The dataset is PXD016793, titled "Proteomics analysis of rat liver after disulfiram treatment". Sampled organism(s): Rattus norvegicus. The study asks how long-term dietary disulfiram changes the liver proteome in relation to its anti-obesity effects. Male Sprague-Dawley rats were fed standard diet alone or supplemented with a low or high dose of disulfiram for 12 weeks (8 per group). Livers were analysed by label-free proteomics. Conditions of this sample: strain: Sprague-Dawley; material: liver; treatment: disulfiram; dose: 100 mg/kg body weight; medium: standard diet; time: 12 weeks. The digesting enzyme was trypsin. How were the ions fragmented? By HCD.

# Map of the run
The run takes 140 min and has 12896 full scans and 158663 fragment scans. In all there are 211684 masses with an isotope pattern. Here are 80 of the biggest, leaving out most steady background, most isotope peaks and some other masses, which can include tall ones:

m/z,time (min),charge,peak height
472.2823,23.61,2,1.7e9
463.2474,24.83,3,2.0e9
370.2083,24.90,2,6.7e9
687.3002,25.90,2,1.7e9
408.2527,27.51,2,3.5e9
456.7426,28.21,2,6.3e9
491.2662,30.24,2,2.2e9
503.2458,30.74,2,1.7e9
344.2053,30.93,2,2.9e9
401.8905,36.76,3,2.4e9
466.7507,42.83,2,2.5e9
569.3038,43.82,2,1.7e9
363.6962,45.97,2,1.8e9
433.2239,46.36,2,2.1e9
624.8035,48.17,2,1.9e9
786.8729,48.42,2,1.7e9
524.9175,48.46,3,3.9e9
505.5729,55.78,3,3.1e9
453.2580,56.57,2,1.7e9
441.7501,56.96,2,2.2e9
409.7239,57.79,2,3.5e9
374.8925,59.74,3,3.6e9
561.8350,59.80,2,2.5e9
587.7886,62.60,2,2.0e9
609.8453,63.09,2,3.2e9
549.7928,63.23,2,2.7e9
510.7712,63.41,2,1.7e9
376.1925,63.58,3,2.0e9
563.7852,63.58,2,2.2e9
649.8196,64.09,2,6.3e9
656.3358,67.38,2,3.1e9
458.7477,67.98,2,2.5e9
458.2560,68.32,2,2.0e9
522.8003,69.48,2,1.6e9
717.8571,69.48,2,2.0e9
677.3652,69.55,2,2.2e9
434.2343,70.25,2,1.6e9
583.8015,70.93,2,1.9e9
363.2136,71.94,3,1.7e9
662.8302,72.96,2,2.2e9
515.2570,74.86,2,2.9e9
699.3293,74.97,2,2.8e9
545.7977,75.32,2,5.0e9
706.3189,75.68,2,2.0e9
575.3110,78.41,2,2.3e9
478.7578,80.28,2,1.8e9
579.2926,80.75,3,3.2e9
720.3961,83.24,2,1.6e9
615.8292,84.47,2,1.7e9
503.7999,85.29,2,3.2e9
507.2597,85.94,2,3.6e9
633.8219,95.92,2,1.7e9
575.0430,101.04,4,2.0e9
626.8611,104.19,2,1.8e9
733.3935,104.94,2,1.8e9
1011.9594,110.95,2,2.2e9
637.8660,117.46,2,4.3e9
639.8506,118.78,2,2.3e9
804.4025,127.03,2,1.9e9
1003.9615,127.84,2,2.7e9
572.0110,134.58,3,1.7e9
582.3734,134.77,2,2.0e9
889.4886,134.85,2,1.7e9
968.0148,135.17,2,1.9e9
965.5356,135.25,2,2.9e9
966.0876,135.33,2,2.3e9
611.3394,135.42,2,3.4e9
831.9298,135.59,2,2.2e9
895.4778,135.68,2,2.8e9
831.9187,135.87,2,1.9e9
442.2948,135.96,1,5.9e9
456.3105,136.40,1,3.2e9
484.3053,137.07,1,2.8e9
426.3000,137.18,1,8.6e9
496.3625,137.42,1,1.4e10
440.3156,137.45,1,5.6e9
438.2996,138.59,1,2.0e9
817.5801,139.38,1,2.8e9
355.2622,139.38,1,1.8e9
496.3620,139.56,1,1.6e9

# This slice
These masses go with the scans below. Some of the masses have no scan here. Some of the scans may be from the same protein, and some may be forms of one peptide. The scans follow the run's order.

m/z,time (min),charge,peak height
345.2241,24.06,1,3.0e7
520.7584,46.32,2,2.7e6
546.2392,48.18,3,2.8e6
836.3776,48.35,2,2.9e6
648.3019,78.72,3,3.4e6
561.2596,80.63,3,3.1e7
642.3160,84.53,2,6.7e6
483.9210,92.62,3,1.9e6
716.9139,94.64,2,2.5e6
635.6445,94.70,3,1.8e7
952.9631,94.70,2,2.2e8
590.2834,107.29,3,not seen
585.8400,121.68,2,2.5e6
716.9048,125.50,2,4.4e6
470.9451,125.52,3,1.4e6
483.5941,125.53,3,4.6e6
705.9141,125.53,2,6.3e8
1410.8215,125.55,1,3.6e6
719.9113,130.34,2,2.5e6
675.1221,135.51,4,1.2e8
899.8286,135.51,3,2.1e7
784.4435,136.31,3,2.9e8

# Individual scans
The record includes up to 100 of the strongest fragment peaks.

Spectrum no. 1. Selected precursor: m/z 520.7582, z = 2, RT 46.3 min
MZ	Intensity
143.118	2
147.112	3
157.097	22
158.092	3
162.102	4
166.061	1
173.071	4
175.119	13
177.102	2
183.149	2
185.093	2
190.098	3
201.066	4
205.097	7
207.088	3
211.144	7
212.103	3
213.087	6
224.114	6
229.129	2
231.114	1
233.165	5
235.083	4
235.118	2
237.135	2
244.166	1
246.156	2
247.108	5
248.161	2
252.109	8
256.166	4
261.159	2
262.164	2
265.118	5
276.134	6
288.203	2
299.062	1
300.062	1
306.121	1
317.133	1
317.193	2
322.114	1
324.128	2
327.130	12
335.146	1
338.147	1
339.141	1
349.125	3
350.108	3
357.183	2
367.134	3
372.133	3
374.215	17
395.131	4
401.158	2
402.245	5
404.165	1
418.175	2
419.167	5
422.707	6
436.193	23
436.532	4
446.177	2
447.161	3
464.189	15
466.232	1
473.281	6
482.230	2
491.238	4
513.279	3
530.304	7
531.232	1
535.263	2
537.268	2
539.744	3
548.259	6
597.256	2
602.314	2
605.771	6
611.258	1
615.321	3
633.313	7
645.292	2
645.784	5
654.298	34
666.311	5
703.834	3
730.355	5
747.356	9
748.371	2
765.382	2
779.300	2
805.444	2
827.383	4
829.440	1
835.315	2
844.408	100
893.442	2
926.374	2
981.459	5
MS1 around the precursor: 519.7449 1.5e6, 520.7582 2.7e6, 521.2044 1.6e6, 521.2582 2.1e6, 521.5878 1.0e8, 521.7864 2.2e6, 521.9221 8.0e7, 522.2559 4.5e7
Best candidate: FGAVEATM[Oxidation]AK [90%]
Protein: Prostaglandin E synthase 2 (Ptges2, D4AE56)
Matched peaks: y1 +K (147.112), y4 +TM[Oxidation]A (466.232), y5 +A (537.268), y6 +E (666.311), y7 +V (765.382), y9 +GA (893.442), b2 +FG (205.097), b3 +A (276.134), y6-CH4SO (602.314), y9-CH4SO (829.440), a2 (177.102)

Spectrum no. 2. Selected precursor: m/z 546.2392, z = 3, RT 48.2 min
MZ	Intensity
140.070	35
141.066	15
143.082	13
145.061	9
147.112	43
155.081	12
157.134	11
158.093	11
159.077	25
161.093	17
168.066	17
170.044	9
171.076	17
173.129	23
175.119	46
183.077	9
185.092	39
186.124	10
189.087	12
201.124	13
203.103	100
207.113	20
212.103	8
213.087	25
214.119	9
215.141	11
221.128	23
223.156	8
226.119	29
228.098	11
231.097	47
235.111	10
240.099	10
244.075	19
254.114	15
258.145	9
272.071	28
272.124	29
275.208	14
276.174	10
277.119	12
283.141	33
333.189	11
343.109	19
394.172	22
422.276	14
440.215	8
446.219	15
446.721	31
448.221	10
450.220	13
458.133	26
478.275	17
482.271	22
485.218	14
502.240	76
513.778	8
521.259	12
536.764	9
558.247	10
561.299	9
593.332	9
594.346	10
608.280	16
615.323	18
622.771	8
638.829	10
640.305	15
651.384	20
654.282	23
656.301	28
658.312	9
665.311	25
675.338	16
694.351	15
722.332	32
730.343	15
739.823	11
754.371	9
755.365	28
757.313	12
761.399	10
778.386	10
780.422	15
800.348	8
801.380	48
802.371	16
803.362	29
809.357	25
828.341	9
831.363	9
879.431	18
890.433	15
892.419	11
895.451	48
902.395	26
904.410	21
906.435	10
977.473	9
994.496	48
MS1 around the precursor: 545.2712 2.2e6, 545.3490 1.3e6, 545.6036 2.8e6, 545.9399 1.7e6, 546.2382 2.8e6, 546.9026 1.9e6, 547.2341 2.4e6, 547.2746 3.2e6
Best candidate: GTSFEAAAASGGSASSEK with a sodium ion in place of a proton (+21.982 Da) (unlocalised) [40%]
Protein: Electron transfer flavoprotein subunit alpha, mitochondrial (Etfa, P13803), if the peptide is right
Matched peaks: y1 +K (147.112), y4 +SSE (450.220), y5 +A (521.259), y7 +GS (665.311), y8 +G (722.332), y9 +S (809.357), y14++ (622.771), y16++ +SF (739.823), b2 +GT (159.077), b8 (757.313), b9 +A (828.341), y2-H2O (258.145), b2-H2O (141.066), b3-H2O (228.098)

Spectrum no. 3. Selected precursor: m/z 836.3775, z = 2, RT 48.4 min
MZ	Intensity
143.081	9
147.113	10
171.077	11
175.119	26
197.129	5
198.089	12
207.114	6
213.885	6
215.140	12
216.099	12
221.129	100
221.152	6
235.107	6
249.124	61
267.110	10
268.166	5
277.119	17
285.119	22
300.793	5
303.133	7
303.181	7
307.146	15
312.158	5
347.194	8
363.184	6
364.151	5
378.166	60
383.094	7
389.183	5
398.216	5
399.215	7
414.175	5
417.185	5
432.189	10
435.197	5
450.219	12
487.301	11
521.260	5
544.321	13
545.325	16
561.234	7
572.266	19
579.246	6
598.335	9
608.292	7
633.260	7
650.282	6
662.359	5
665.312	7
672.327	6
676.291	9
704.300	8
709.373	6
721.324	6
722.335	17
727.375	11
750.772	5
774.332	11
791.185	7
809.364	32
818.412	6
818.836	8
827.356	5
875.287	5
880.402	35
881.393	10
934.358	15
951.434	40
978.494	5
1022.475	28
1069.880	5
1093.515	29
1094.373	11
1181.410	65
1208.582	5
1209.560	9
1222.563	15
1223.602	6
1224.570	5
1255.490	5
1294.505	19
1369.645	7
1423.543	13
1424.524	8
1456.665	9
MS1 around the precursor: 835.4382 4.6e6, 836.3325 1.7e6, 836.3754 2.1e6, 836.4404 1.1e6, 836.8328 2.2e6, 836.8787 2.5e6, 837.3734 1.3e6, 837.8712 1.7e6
Best candidate: [Carbamidomethyl]-GTSFEAAAASGGSASSEK [45%]
Protein: Electron transfer flavoprotein subunit alpha, mitochondrial (Etfa, P13803), if the peptide is right
Matched peaks: y1 +K (147.113), y3 +SE (363.184), y4 +S (450.219), y5 +A (521.260), y6 +S (608.292), y7 +G (665.312), y8 +G (722.335), y9 +S (809.364), y10 +A (880.402), y11 +A (951.434), y12 +A (1022.475), y13 +A (1093.515), y14 +E (1222.563), y15 +F (1369.645), y16 +S (1456.665), b2 +[Carbamidomethyl]-GT (216.099), b3 +S (303.133), b5 +FE (579.246), b6 +A (650.282), b7 +A (721.324), b2-H2O (198.089), b3-H2O (285.119), b4-H2O (432.189), b5-H2O (561.234), b8-H2O (774.332), internal SFE (364.151)

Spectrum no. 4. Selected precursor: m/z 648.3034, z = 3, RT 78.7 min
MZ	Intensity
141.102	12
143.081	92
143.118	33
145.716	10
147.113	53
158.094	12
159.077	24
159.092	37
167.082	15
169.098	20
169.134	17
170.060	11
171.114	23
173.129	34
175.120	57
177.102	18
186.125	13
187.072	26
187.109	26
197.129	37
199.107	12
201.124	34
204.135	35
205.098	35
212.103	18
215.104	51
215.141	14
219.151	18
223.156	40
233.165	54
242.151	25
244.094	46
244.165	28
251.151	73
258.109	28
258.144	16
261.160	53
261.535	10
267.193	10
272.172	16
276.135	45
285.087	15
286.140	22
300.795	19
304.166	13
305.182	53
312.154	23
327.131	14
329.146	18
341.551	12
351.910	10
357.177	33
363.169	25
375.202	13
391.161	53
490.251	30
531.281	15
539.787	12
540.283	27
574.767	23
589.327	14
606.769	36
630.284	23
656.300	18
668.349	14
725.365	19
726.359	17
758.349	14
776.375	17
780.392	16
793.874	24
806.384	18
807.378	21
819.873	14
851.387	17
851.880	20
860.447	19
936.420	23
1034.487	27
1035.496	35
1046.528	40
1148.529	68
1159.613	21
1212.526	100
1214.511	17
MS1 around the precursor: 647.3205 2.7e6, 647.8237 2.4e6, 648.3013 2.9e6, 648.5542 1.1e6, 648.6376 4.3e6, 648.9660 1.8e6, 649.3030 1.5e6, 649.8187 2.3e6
Best candidate: AAVDAGFVPNDM[Oxidation]QVGQTGK with a sodium ion in place of a proton (+21.982 Da) (unlocalised) [85%]
Protein: Electron transfer flavoprotein subunit alpha, mitochondrial (Etfa, P13803)
Matched peaks: y1 +K (147.113), y2 +G (204.135), y3 +T (305.182), y6 +VGQ (589.327), y11 (1212.526), y11++ (606.769), y12++ +V (656.300), y14++ +GF (758.349), y15++ +A (793.874), y16++ +D (851.387), y18++ +AV (936.420), b2 +AA (143.081), b3 +V (242.151), b4 +D (357.177), y2-H2O (186.125), y2-NH3 (187.109), y11-CH4SO (1148.529), y11-CH4SO++ (574.767), internal DAG (244.094), internal AGF (276.135), internal AVD (286.140), internal GFV (304.166), internal AGFV (375.202), internal DAGF (391.161)

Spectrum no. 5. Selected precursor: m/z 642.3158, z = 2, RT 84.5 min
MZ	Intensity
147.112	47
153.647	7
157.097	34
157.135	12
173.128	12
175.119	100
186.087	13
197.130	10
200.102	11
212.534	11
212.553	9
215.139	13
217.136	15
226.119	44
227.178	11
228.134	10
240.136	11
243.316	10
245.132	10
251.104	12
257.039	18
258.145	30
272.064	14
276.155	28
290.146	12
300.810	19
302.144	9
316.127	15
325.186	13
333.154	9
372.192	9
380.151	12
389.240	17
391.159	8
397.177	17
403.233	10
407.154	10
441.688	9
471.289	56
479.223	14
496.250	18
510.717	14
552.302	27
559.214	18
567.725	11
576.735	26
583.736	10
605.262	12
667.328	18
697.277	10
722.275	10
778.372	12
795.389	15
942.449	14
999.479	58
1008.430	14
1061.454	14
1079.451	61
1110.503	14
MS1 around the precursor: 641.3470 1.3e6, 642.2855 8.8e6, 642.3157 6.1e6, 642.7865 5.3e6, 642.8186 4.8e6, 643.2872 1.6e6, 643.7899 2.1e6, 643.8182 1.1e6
Best candidate: GVQGFQDYIEK [99%]
Protein: Family with sequence similarity 120 member A (Fam120a, D4AB03)
Matched peaks: y1 +K (147.112), y2 +E (276.155), y3 +I (389.240), y4 +Y (552.302), y5 +D (667.328), y6 +Q (795.389), y7 +F (942.449), y8 +G (999.479), b2 +GV (157.097), y2-H2O (258.145), y9-NH3 (1110.503), internal QGF (333.154), internal FQD (391.159), internal QDY (407.154)

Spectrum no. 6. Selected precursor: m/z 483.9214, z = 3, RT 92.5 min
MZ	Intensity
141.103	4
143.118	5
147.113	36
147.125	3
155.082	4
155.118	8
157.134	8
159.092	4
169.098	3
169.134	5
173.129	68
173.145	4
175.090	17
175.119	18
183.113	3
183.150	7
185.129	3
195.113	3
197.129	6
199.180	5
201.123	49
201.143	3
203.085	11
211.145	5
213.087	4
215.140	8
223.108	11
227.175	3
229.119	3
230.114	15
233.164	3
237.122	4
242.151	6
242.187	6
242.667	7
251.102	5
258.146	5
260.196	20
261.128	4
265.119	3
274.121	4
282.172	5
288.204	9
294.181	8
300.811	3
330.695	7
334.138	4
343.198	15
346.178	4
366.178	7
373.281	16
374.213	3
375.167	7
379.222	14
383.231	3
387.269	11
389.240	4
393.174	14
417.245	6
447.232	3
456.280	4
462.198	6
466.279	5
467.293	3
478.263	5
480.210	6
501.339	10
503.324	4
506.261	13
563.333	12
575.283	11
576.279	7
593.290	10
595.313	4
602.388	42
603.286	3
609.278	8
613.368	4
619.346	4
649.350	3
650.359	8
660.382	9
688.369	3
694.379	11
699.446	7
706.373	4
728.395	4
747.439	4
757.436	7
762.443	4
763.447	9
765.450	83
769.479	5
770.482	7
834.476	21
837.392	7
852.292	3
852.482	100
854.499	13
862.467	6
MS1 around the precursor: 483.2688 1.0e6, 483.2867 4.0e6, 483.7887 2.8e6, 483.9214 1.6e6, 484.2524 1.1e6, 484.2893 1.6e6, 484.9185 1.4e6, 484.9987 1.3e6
Best candidate: VEHWGLDEPVLR [90%]
Protein: MHC class II antigen (RT1-Bu alpha, Q70RH9)
Matched peaks: y1 +R (175.119), y2 +L (288.204), y3 +V (387.269), y4++ +P (242.667), y5 +E (613.368), y6 +D (728.395), b2 +VE (229.119), b3 +H (366.178), b5 +WG (609.278), b7 +LD (837.392), a2 (201.123), immonium W (159.092)

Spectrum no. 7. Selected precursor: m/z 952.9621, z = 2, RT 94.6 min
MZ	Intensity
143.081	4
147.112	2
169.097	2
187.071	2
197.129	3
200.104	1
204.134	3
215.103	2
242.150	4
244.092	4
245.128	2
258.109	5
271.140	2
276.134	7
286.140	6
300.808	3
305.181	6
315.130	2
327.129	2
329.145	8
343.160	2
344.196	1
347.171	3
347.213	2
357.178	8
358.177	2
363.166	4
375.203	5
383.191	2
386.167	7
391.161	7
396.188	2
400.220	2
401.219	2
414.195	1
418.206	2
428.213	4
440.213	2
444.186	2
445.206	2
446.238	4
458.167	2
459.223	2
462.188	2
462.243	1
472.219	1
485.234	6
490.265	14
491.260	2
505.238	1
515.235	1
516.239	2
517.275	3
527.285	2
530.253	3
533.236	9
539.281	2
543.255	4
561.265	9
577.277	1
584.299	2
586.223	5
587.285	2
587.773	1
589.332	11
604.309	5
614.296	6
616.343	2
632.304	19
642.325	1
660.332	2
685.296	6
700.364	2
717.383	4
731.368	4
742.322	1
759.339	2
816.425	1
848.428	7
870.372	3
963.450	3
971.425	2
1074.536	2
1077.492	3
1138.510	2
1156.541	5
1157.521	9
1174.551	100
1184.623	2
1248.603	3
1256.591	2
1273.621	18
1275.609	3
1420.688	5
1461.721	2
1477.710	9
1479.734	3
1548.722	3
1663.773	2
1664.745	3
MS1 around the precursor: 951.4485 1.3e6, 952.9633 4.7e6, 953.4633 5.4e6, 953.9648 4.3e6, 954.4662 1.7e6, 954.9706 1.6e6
Against scan 4, this peptide measures about 37.98 Da lighter. Recurring here: that scan's b2, b3, b4, y1, y2, y3 and y6. Moved by the same mass, divided by the ion's charge: that scan's y11 to 1174.551, y11++ to 587.773.
Best candidate: AAVDAGFVPNDMQVGQTGK [99%]
Protein: Electron transfer flavoprotein subunit alpha, mitochondrial (Etfa, P13803)
Matched peaks: y1 +K (147.112), y2 +G (204.134), y3 +T (305.181), y5 +GQ (490.265), y6 +V (589.332), y7 +Q (717.383), y8 +M (848.428), y9 +D (963.450), y10 +N (1077.492), y11 +P (1174.551), y11++ (587.773), y12 +V (1273.621), y13 +F (1420.688), y14 +G (1477.710), y16 +DA (1663.773), b2 +AA (143.081), b3 +V (242.150), b4 +D (357.178), b5 +A (428.213), b6 +G (485.234), b7 +F (632.304), b8 +V (731.368), y7-NH3 (700.364), y10-H2O++ (530.253), y11-H2O (1156.541), y11-NH3 (1157.521), y12-NH3 (1256.591), b7-H2O (614.296), a5 (400.220), a7 (604.309), internal DA (187.071), internal VP (197.129), internal VD (215.103), internal DAG (244.092), internal AGF (276.134), internal AVD (286.140), internal PND (327.129), internal VDAG (343.160), internal FVP (344.196), internal AGFV (375.203), internal DAGF (391.161), internal GFVP (401.219), internal PNDM (458.167), internal PNDMQV (685.296)

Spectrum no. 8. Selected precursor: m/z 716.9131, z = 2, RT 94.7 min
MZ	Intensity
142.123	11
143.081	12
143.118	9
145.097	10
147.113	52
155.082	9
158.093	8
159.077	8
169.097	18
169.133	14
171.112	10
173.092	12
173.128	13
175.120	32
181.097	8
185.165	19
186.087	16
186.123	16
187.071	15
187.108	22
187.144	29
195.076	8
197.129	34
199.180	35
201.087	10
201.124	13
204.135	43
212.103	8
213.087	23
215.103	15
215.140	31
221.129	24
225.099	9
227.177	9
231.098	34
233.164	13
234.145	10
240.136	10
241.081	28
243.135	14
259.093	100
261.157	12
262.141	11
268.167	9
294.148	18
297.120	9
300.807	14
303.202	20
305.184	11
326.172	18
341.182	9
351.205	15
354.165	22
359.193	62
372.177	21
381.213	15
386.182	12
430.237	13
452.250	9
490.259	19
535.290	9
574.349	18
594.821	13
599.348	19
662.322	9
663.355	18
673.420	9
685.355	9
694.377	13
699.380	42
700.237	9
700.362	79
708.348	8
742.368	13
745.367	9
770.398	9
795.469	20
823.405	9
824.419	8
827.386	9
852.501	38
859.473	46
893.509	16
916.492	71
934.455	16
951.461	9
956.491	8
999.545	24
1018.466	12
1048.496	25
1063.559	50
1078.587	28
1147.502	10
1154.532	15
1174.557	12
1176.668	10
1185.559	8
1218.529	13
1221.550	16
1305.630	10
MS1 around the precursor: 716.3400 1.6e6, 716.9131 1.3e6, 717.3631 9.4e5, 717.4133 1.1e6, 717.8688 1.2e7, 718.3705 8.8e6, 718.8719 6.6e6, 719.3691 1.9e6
Best candidate: ILQGQGYVTGLVGK [99%]
Protein: Steryl-sulfatase (Arsl, Q32KK0)
Matched peaks: y1 +K (147.113), y2 +G (204.135), y3 +V (303.202), y6 +TGL (574.349), y7 +V (673.420), y9 +GY (893.509), y11 +GQ (1078.587), b2 +IL (227.177), b8 (859.473), y2-H2O (186.123), y2-NH3 (187.108), y12-H2O++ (594.821), a2 (199.180)
Probable co-eluting peptide: EEIFGPVQQIM[Oxidation]K (2+), giving b2 (259.093), y2 (294.148), b3 (372.177), y4 (535.290), y8 (916.492), y9 (1063.559)

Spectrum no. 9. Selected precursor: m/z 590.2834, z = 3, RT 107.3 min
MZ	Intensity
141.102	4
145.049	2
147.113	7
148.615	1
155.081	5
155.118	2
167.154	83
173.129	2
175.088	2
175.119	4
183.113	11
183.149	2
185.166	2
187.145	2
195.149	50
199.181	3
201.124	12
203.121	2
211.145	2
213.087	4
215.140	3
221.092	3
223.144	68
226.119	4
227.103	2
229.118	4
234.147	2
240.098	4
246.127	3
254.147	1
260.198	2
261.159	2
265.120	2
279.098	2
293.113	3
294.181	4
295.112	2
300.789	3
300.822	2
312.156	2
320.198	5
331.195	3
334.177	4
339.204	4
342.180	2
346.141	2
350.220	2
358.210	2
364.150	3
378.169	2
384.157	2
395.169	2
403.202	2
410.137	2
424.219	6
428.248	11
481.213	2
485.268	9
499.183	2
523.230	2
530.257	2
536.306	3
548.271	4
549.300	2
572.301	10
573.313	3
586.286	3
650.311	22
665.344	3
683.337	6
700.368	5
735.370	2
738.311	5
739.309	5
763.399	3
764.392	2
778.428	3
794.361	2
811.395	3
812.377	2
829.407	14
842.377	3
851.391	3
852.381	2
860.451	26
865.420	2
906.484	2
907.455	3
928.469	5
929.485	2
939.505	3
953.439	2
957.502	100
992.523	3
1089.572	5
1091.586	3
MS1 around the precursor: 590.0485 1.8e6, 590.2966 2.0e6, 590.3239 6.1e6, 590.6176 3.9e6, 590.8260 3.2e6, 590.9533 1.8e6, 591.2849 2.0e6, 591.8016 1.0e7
Best candidate: none found

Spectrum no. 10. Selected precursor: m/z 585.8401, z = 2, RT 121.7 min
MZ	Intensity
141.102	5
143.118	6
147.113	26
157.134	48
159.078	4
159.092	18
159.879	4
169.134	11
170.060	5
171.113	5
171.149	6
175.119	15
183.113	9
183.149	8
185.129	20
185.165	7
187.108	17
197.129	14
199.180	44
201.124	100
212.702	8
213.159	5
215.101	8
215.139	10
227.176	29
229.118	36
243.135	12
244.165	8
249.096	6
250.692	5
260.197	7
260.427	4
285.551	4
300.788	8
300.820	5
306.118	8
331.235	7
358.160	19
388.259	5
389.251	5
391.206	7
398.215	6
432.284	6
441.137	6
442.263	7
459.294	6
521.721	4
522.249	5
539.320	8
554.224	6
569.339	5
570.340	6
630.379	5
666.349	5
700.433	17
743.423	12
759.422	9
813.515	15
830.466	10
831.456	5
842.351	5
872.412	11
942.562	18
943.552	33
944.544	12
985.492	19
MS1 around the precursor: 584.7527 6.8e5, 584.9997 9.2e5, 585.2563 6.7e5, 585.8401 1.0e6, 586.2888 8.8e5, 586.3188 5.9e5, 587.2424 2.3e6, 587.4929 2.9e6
Best candidate: DLELLQQALK [99%]
Protein: hyaluronoglucosaminidase (Cemip2, A0A0G2JZA7)
Matched peaks: y1 +K (147.113), y2 +L (260.197), y3 +A (331.235), y4 +Q (459.294), y6 +LQ (700.433), y7 +L (813.515), y8 +E (942.562), b2 +DL (229.118), b3 +E (358.160), y4-NH3 (442.263), a2 (201.124)
Probable co-eluting peptide: ILLAELEQLK (2+), giving b2 (227.176), y3 (388.259), y5 (630.379), y6 (759.422), y7 (830.466), y8 (943.552)

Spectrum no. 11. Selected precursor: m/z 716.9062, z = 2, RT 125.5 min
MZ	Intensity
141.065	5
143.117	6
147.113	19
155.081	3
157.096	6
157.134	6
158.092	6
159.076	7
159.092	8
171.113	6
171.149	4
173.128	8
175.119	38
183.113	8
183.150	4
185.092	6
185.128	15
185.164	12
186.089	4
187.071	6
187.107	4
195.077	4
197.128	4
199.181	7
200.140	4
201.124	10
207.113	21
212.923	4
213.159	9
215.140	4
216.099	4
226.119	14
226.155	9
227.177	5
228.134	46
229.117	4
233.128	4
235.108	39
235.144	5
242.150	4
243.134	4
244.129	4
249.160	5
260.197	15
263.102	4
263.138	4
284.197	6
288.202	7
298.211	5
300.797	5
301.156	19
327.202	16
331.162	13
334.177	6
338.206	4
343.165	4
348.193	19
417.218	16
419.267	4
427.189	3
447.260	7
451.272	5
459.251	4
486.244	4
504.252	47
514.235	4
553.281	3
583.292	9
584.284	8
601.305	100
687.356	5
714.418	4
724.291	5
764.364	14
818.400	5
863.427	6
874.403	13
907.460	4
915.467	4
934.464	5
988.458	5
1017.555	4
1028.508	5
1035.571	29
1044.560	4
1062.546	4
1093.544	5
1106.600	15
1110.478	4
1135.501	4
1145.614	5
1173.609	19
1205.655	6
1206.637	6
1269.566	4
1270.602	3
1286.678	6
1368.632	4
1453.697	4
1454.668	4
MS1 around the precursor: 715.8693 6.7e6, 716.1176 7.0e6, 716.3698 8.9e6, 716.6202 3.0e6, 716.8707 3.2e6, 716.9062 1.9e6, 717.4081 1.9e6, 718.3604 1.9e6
Best candidate: LNVAPVSDIIEIK + a sodium ion in place of a proton (+21.982 Da) (site open) [90%]
Protein: Electron transfer flavoprotein subunit alpha, mitochondrial (Etfa, P13803)
Matched peaks: y1 +K (147.113), y2 +I (260.197), y9 (1035.571), y10 +A (1106.600), y11 +V (1205.655), b2 +LN (228.134), b3 +V (327.202), b8 (818.400), b10 +II (1044.560), b11 +E (1173.609), b12 +I (1286.678), y9-H2O (1017.555), a2 (200.140), a11 (1145.614)

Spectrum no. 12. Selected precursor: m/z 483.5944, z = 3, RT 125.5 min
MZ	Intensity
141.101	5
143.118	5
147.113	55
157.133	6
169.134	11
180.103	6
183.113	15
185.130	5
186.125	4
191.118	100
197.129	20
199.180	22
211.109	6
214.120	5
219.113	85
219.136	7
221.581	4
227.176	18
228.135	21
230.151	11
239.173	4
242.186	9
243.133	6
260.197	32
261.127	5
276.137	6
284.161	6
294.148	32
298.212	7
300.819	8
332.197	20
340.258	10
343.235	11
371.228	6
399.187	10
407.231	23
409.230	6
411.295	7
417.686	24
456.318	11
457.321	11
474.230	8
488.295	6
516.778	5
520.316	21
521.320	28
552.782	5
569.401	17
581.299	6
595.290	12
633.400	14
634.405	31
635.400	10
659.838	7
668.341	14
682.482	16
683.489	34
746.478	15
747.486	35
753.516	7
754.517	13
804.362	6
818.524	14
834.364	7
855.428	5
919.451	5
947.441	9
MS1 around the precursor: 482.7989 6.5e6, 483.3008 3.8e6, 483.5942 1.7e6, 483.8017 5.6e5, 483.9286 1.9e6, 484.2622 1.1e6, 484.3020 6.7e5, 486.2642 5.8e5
Compared with scan 11, this peptide measures about 15.96 Da heavier. Shared peaks include that scan's b2, y1 and y2. Moved by the same mass: scan 11's b8 to 834.364.
Best candidate: LNVAPVSDIIEIK with a calcium ion in place of two protons (+37.947 Da); the site is not settled [90%]
Protein: Electron transfer flavoprotein subunit alpha, mitochondrial (Etfa, P13803)
Matched peaks: y1 +K (147.113), y2 +I (260.197), y7 (855.428), y12++ (668.341), b2 +LN (228.135), b8 (834.364), b9 +I (947.441), y2-H2O (242.186), y3-H2O (371.228), y10-H2O++ (552.782), y12-NH3++ (659.838), b2-NH3 (211.109), a9 (919.451)

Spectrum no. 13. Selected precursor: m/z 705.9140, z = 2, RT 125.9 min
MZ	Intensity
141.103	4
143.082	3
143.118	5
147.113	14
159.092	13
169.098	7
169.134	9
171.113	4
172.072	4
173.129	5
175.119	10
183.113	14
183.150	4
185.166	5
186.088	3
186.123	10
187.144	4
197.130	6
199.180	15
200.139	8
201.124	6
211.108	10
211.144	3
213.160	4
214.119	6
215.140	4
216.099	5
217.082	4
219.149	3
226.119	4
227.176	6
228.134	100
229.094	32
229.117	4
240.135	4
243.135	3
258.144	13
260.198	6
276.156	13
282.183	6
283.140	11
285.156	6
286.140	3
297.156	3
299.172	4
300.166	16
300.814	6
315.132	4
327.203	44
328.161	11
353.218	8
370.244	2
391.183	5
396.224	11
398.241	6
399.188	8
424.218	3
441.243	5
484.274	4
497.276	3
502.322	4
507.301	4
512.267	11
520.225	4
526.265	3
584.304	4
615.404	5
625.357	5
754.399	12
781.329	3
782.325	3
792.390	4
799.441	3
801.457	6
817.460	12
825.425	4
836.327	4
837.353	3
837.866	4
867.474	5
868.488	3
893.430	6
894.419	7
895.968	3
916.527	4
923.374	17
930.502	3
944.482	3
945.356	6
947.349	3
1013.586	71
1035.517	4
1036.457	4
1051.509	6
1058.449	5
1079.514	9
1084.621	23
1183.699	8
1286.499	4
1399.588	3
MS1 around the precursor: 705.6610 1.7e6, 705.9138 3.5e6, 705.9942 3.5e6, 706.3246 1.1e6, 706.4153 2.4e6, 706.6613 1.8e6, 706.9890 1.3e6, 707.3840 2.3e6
Relative to scan 11, this peptide measures about 21.98 Da lighter. The peaks in common include scan 11's b2, b3, y1 and y2. Shifted by that mass: scan 11's y9 to 1013.586, y10 to 1084.621.
Best candidate: LNVAPVSDIIEIK [99%]
Protein: Electron transfer flavoprotein subunit alpha, mitochondrial (Etfa, P13803)
Matched peaks: y1 +K (147.113), y2 +I (260.198), y4 +IE (502.322), y5 +I (615.404), y7 +SD (817.460), y8 +V (916.527), y9 +P (1013.586), y9++ (507.301), y10 +A (1084.621), y11 +V (1183.699), b2 +LN (228.134), b3 +V (327.203), b4 +A (398.241), y7-H2O (799.441), b2-NH3 (211.108), a2 (200.139), a4 (370.244), internal NVA (285.156), internal PVSD (399.188), internal PVSDII (625.357)

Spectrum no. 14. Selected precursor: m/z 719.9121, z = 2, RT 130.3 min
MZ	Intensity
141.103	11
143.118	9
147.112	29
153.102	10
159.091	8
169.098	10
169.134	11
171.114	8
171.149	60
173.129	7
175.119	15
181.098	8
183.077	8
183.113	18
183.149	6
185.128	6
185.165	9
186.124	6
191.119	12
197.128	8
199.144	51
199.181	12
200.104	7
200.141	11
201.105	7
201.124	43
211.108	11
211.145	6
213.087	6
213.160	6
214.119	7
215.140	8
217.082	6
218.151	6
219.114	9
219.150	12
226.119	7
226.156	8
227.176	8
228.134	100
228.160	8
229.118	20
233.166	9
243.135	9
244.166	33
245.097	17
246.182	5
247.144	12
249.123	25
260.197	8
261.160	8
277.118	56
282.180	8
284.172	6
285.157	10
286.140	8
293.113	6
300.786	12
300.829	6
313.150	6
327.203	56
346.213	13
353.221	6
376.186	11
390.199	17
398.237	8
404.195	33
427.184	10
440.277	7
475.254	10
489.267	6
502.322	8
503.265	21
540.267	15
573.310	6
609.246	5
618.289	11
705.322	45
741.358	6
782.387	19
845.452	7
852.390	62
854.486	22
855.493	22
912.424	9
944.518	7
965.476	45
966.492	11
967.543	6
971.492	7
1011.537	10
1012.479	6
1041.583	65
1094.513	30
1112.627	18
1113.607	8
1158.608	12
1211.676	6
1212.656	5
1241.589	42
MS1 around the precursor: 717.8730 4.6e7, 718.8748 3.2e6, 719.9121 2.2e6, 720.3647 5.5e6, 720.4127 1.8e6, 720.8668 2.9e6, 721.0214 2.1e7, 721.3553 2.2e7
Against scan 13, the neutral mass is about 28.00 Da heavier. The peaks in common include that scan's b2, b3, b4, y1, y2 and y4. Moved by the same mass: scan 13's y7 to 845.452, y8 to 944.518, y9 to 1041.583, y10 to 1112.627, y11 to 1211.676.
Best candidate: LNVAPVS[Formyl]DIIEIK [85%]
Protein: Electron transfer flavoprotein subunit alpha, mitochondrial (Etfa, P13803)
Matched peaks: y1 +K (147.112), y2 +I (260.197), y4 +IE (502.322), y7 +S[Formyl]DI (845.452), y8 +V (944.518), y9 +P (1041.583), y10 +A (1112.627), y11 +V (1211.676), b2 +LN (228.134), b3 +V (327.203), b4 +A (398.237), b2-NH3 (211.108), a2 (200.141), internal NVA (285.157), internal PVS[Formyl]D (427.184), internal PVS[Formyl]DI (540.267)

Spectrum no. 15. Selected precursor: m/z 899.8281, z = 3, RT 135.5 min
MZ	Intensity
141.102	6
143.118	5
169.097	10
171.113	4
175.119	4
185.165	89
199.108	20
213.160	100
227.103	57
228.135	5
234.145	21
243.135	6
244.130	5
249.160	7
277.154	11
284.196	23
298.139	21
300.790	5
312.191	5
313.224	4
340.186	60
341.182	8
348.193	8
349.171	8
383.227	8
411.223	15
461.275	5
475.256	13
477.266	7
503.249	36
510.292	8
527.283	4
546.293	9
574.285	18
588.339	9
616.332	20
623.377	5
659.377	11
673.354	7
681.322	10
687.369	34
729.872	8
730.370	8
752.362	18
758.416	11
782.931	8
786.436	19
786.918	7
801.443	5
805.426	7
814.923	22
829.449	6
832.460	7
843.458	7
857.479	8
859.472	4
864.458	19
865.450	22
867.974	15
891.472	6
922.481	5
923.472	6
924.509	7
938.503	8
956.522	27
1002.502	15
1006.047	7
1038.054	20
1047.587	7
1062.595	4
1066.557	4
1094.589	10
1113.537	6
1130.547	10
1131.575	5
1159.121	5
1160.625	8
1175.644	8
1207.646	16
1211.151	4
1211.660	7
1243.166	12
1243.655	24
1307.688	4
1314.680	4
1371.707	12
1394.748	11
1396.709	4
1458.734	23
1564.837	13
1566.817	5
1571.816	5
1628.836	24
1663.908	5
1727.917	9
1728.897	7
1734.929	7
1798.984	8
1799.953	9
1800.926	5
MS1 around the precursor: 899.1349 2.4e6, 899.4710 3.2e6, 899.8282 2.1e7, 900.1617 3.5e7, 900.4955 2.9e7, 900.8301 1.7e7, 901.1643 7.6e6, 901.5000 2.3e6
Best candidate: IVAPELYIAVGISGAIQHLAGM[Oxidation]KDSK [99%]
Protein: Electron transfer flavoprotein subunit alpha, mitochondrial (Etfa, P13803)
Matched peaks: y2 +SK (234.145), y3 +D (349.171), y4 +K (477.266), y6 +GM[Oxidation] (681.322), y7 +A (752.362), y8 +L (865.450), y9 +H (1002.502), y10 +Q (1130.547), y11 +I (1243.655), y12 +A (1314.680), y13 +G (1371.707), y14 +S (1458.734), y14++ (729.872), y15 +I (1571.816), y16 +G (1628.836), y16++ (814.923), y17 +V (1727.917), y17++ (864.458), y19++ +IA (956.522), y20++ +Y (1038.054), y21++ +L (1094.589), y22++ +E (1159.121), y23++ +P (1207.646), y23+++ (805.426), y24++ +A (1243.166), b2 +IV (213.160), b3 +A (284.196), b5 +PE (510.292), b6 +L (623.377), b7 +Y (786.436), y8-CH4SO (801.443), y9-CH4SO (938.503), y10-CH4SO (1066.557), y10-NH3 (1113.537), y16-CH4SO (1564.837), y16-CH4SO++ (782.931), y17-CH4SO (1663.908), y17-CH4SO++ (832.460), y18-NH3++ (891.472), y20-CH4SO++ (1006.047), y21-CH4SO++ (1062.595), y23-CH4SO++ (1175.644), a2 (185.165), internal AP-CO (141.102), internal VA-CO (143.118), internal AP (169.097), internal VA (171.113), internal PE-CO (199.108), internal PE (227.103), internal AVG (228.135), internal EL (243.135), internal KD (244.130), internal LY-CO (249.160), internal LY (277.154), internal APE (298.139), internal PEL (340.186), internal YIA (348.193), internal APEL (411.223), internal LYIA (461.275), internal PELY (503.249), internal PELYI (616.332), internal PELYIA (687.369), y14++ M+1 (730.370)

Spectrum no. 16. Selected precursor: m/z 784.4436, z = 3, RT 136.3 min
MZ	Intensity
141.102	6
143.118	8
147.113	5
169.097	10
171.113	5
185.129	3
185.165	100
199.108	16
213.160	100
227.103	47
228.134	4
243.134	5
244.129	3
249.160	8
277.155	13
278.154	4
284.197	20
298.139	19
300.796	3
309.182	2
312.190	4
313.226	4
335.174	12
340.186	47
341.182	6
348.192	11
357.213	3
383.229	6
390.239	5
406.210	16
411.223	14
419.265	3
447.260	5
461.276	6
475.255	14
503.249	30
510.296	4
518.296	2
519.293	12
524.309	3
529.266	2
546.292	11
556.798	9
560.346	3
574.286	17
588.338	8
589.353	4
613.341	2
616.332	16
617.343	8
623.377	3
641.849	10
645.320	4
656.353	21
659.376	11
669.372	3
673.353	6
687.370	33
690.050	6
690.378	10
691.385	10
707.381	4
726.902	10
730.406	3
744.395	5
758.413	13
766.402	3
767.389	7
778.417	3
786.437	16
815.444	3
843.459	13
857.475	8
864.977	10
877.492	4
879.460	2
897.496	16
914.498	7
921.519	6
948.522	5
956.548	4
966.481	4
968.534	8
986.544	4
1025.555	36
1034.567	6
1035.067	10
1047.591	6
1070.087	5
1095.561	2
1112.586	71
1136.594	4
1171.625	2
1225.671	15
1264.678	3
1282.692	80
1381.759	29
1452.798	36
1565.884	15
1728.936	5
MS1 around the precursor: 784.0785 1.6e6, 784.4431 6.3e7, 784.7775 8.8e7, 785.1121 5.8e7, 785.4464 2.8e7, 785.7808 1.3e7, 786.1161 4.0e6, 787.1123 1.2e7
Against scan 15, the neutral mass is about 346.15 Da lighter. The peaks in common include that scan's b2, b3, b5, b6 and b7. Shifted by that mass: that scan's y6 to 335.174 (y3 here), y7 to 406.210 (y4 here), y8 to 519.293 (y5 here), y9 to 656.353 (y6 here), y11 to 897.496 (y8 here).
Best candidate: IVAPELYIAVGISGAIQHLAGMK [99%]
Protein: Electron transfer flavoprotein subunit alpha, mitochondrial (Etfa, P13803)
Matched peaks: y1 +K (147.113), y2 +M (278.154), y3 +G (335.174), y4 +A (406.210), y5 +L (519.293), y6 +H (656.353), y8 +IQ (897.496), y9 +A (968.534), y10 +G (1025.555), y11 +S (1112.586), y11++ (556.798), y12 +I (1225.671), y12++ (613.341), y13 +G (1282.692), y13++ (641.849), y14 +V (1381.759), y14++ (691.385), y15 +A (1452.798), y15++ (726.902), y16 +I (1565.884), y17 +Y (1728.936), y17++ (864.977), y18++ +L (921.519), y20++ +PE (1034.567), y20+++ (690.050), y21++ +A (1070.087), b2 +IV (213.160), b3 +A (284.197), b5 +PE (510.296), b6 +L (623.377), b7 +Y (786.437), y7-NH3 (767.389), y11-NH3 (1095.561), y13-H2O (1264.678), a2 (185.165), internal AP-CO (141.102), internal VA-CO (143.118), internal AP (169.097), internal VA (171.113), internal IA (185.129), internal PE-CO (199.108), internal PE (227.103), internal AVG (228.134), internal EL (243.134), internal LY-CO (249.160), internal LY (277.155), internal APE (298.139), internal PEL (340.186), internal YIA (348.192), internal VGIS (357.213), internal LYI (390.239), internal APEL (411.223), internal YIAV (447.260), internal LYIA (461.276), internal PELY (503.249), internal PELYI (616.332), internal PELYIA (687.370), y20+++ M+1 (690.378), y20++ M+1 (1035.067)

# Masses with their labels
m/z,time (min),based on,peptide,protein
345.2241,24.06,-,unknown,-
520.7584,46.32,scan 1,FGAVEATM[Oxidation]AK,Ptges2
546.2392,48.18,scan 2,GTSFEAAAASGGSASSEK with a sodium ion in place of a proton (+21.982 Da) (unlocalised) (only a guess),"Etfa, if the peptide is right"
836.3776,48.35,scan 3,[Carbamidomethyl]-GTSFEAAAASGGSASSEK (only a guess),"Etfa, if the peptide is right"
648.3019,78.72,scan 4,"AAVDAGFVPNDM[Oxidation]QVGQTGK plus a sodium ion in place of a proton (+21.982 Da), site not determined",Etfa
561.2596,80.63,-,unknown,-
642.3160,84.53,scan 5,GVQGFQDYIEK,Fam120a
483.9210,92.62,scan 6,VEHWGLDEPVLR,RT1-Bu alpha
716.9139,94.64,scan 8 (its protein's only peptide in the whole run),ILQGQGYVTGLVGK,Arsl (rests on one peptide)
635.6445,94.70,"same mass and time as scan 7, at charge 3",AAVDAGFVPNDMQVGQTGK,Etfa
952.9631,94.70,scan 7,AAVDAGFVPNDMQVGQTGK,Etfa
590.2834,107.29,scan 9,unknown,-
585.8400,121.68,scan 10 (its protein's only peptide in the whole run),DLELLQQALK,Cemip2 (rests on one peptide)
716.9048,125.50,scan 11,LNVAPVSDIIEIK with a sodium ion in place of a proton (+21.982 Da); the site is not settled,Etfa
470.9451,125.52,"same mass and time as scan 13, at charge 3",LNVAPVSDIIEIK,Etfa
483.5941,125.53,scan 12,"LNVAPVSDIIEIK and a calcium ion in place of two protons (+37.947 Da), position not fixed by the fragments",Etfa
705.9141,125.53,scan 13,LNVAPVSDIIEIK,Etfa
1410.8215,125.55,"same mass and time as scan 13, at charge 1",LNVAPVSDIIEIK,Etfa
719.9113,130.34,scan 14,LNVAPVS[Formyl]DIIEIK,Etfa
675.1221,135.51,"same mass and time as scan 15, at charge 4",IVAPELYIAVGISGAIQHLAGM[Oxidation]KDSK,Etfa
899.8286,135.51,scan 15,IVAPELYIAVGISGAIQHLAGM[Oxidation]KDSK,Etfa
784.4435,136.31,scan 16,IVAPELYIAVGISGAIQHLAGMK,Etfa

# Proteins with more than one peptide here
- Scans 4, 7, 11, 12, 13, 14, 15 and 16: 4 peptides of Electron transfer flavoprotein subunit alpha, mitochondrial (Etfa, P13803). These scans cover residues 127-139 and 250-294 of its 333 residues. Scans 2 and 3 may belong here too.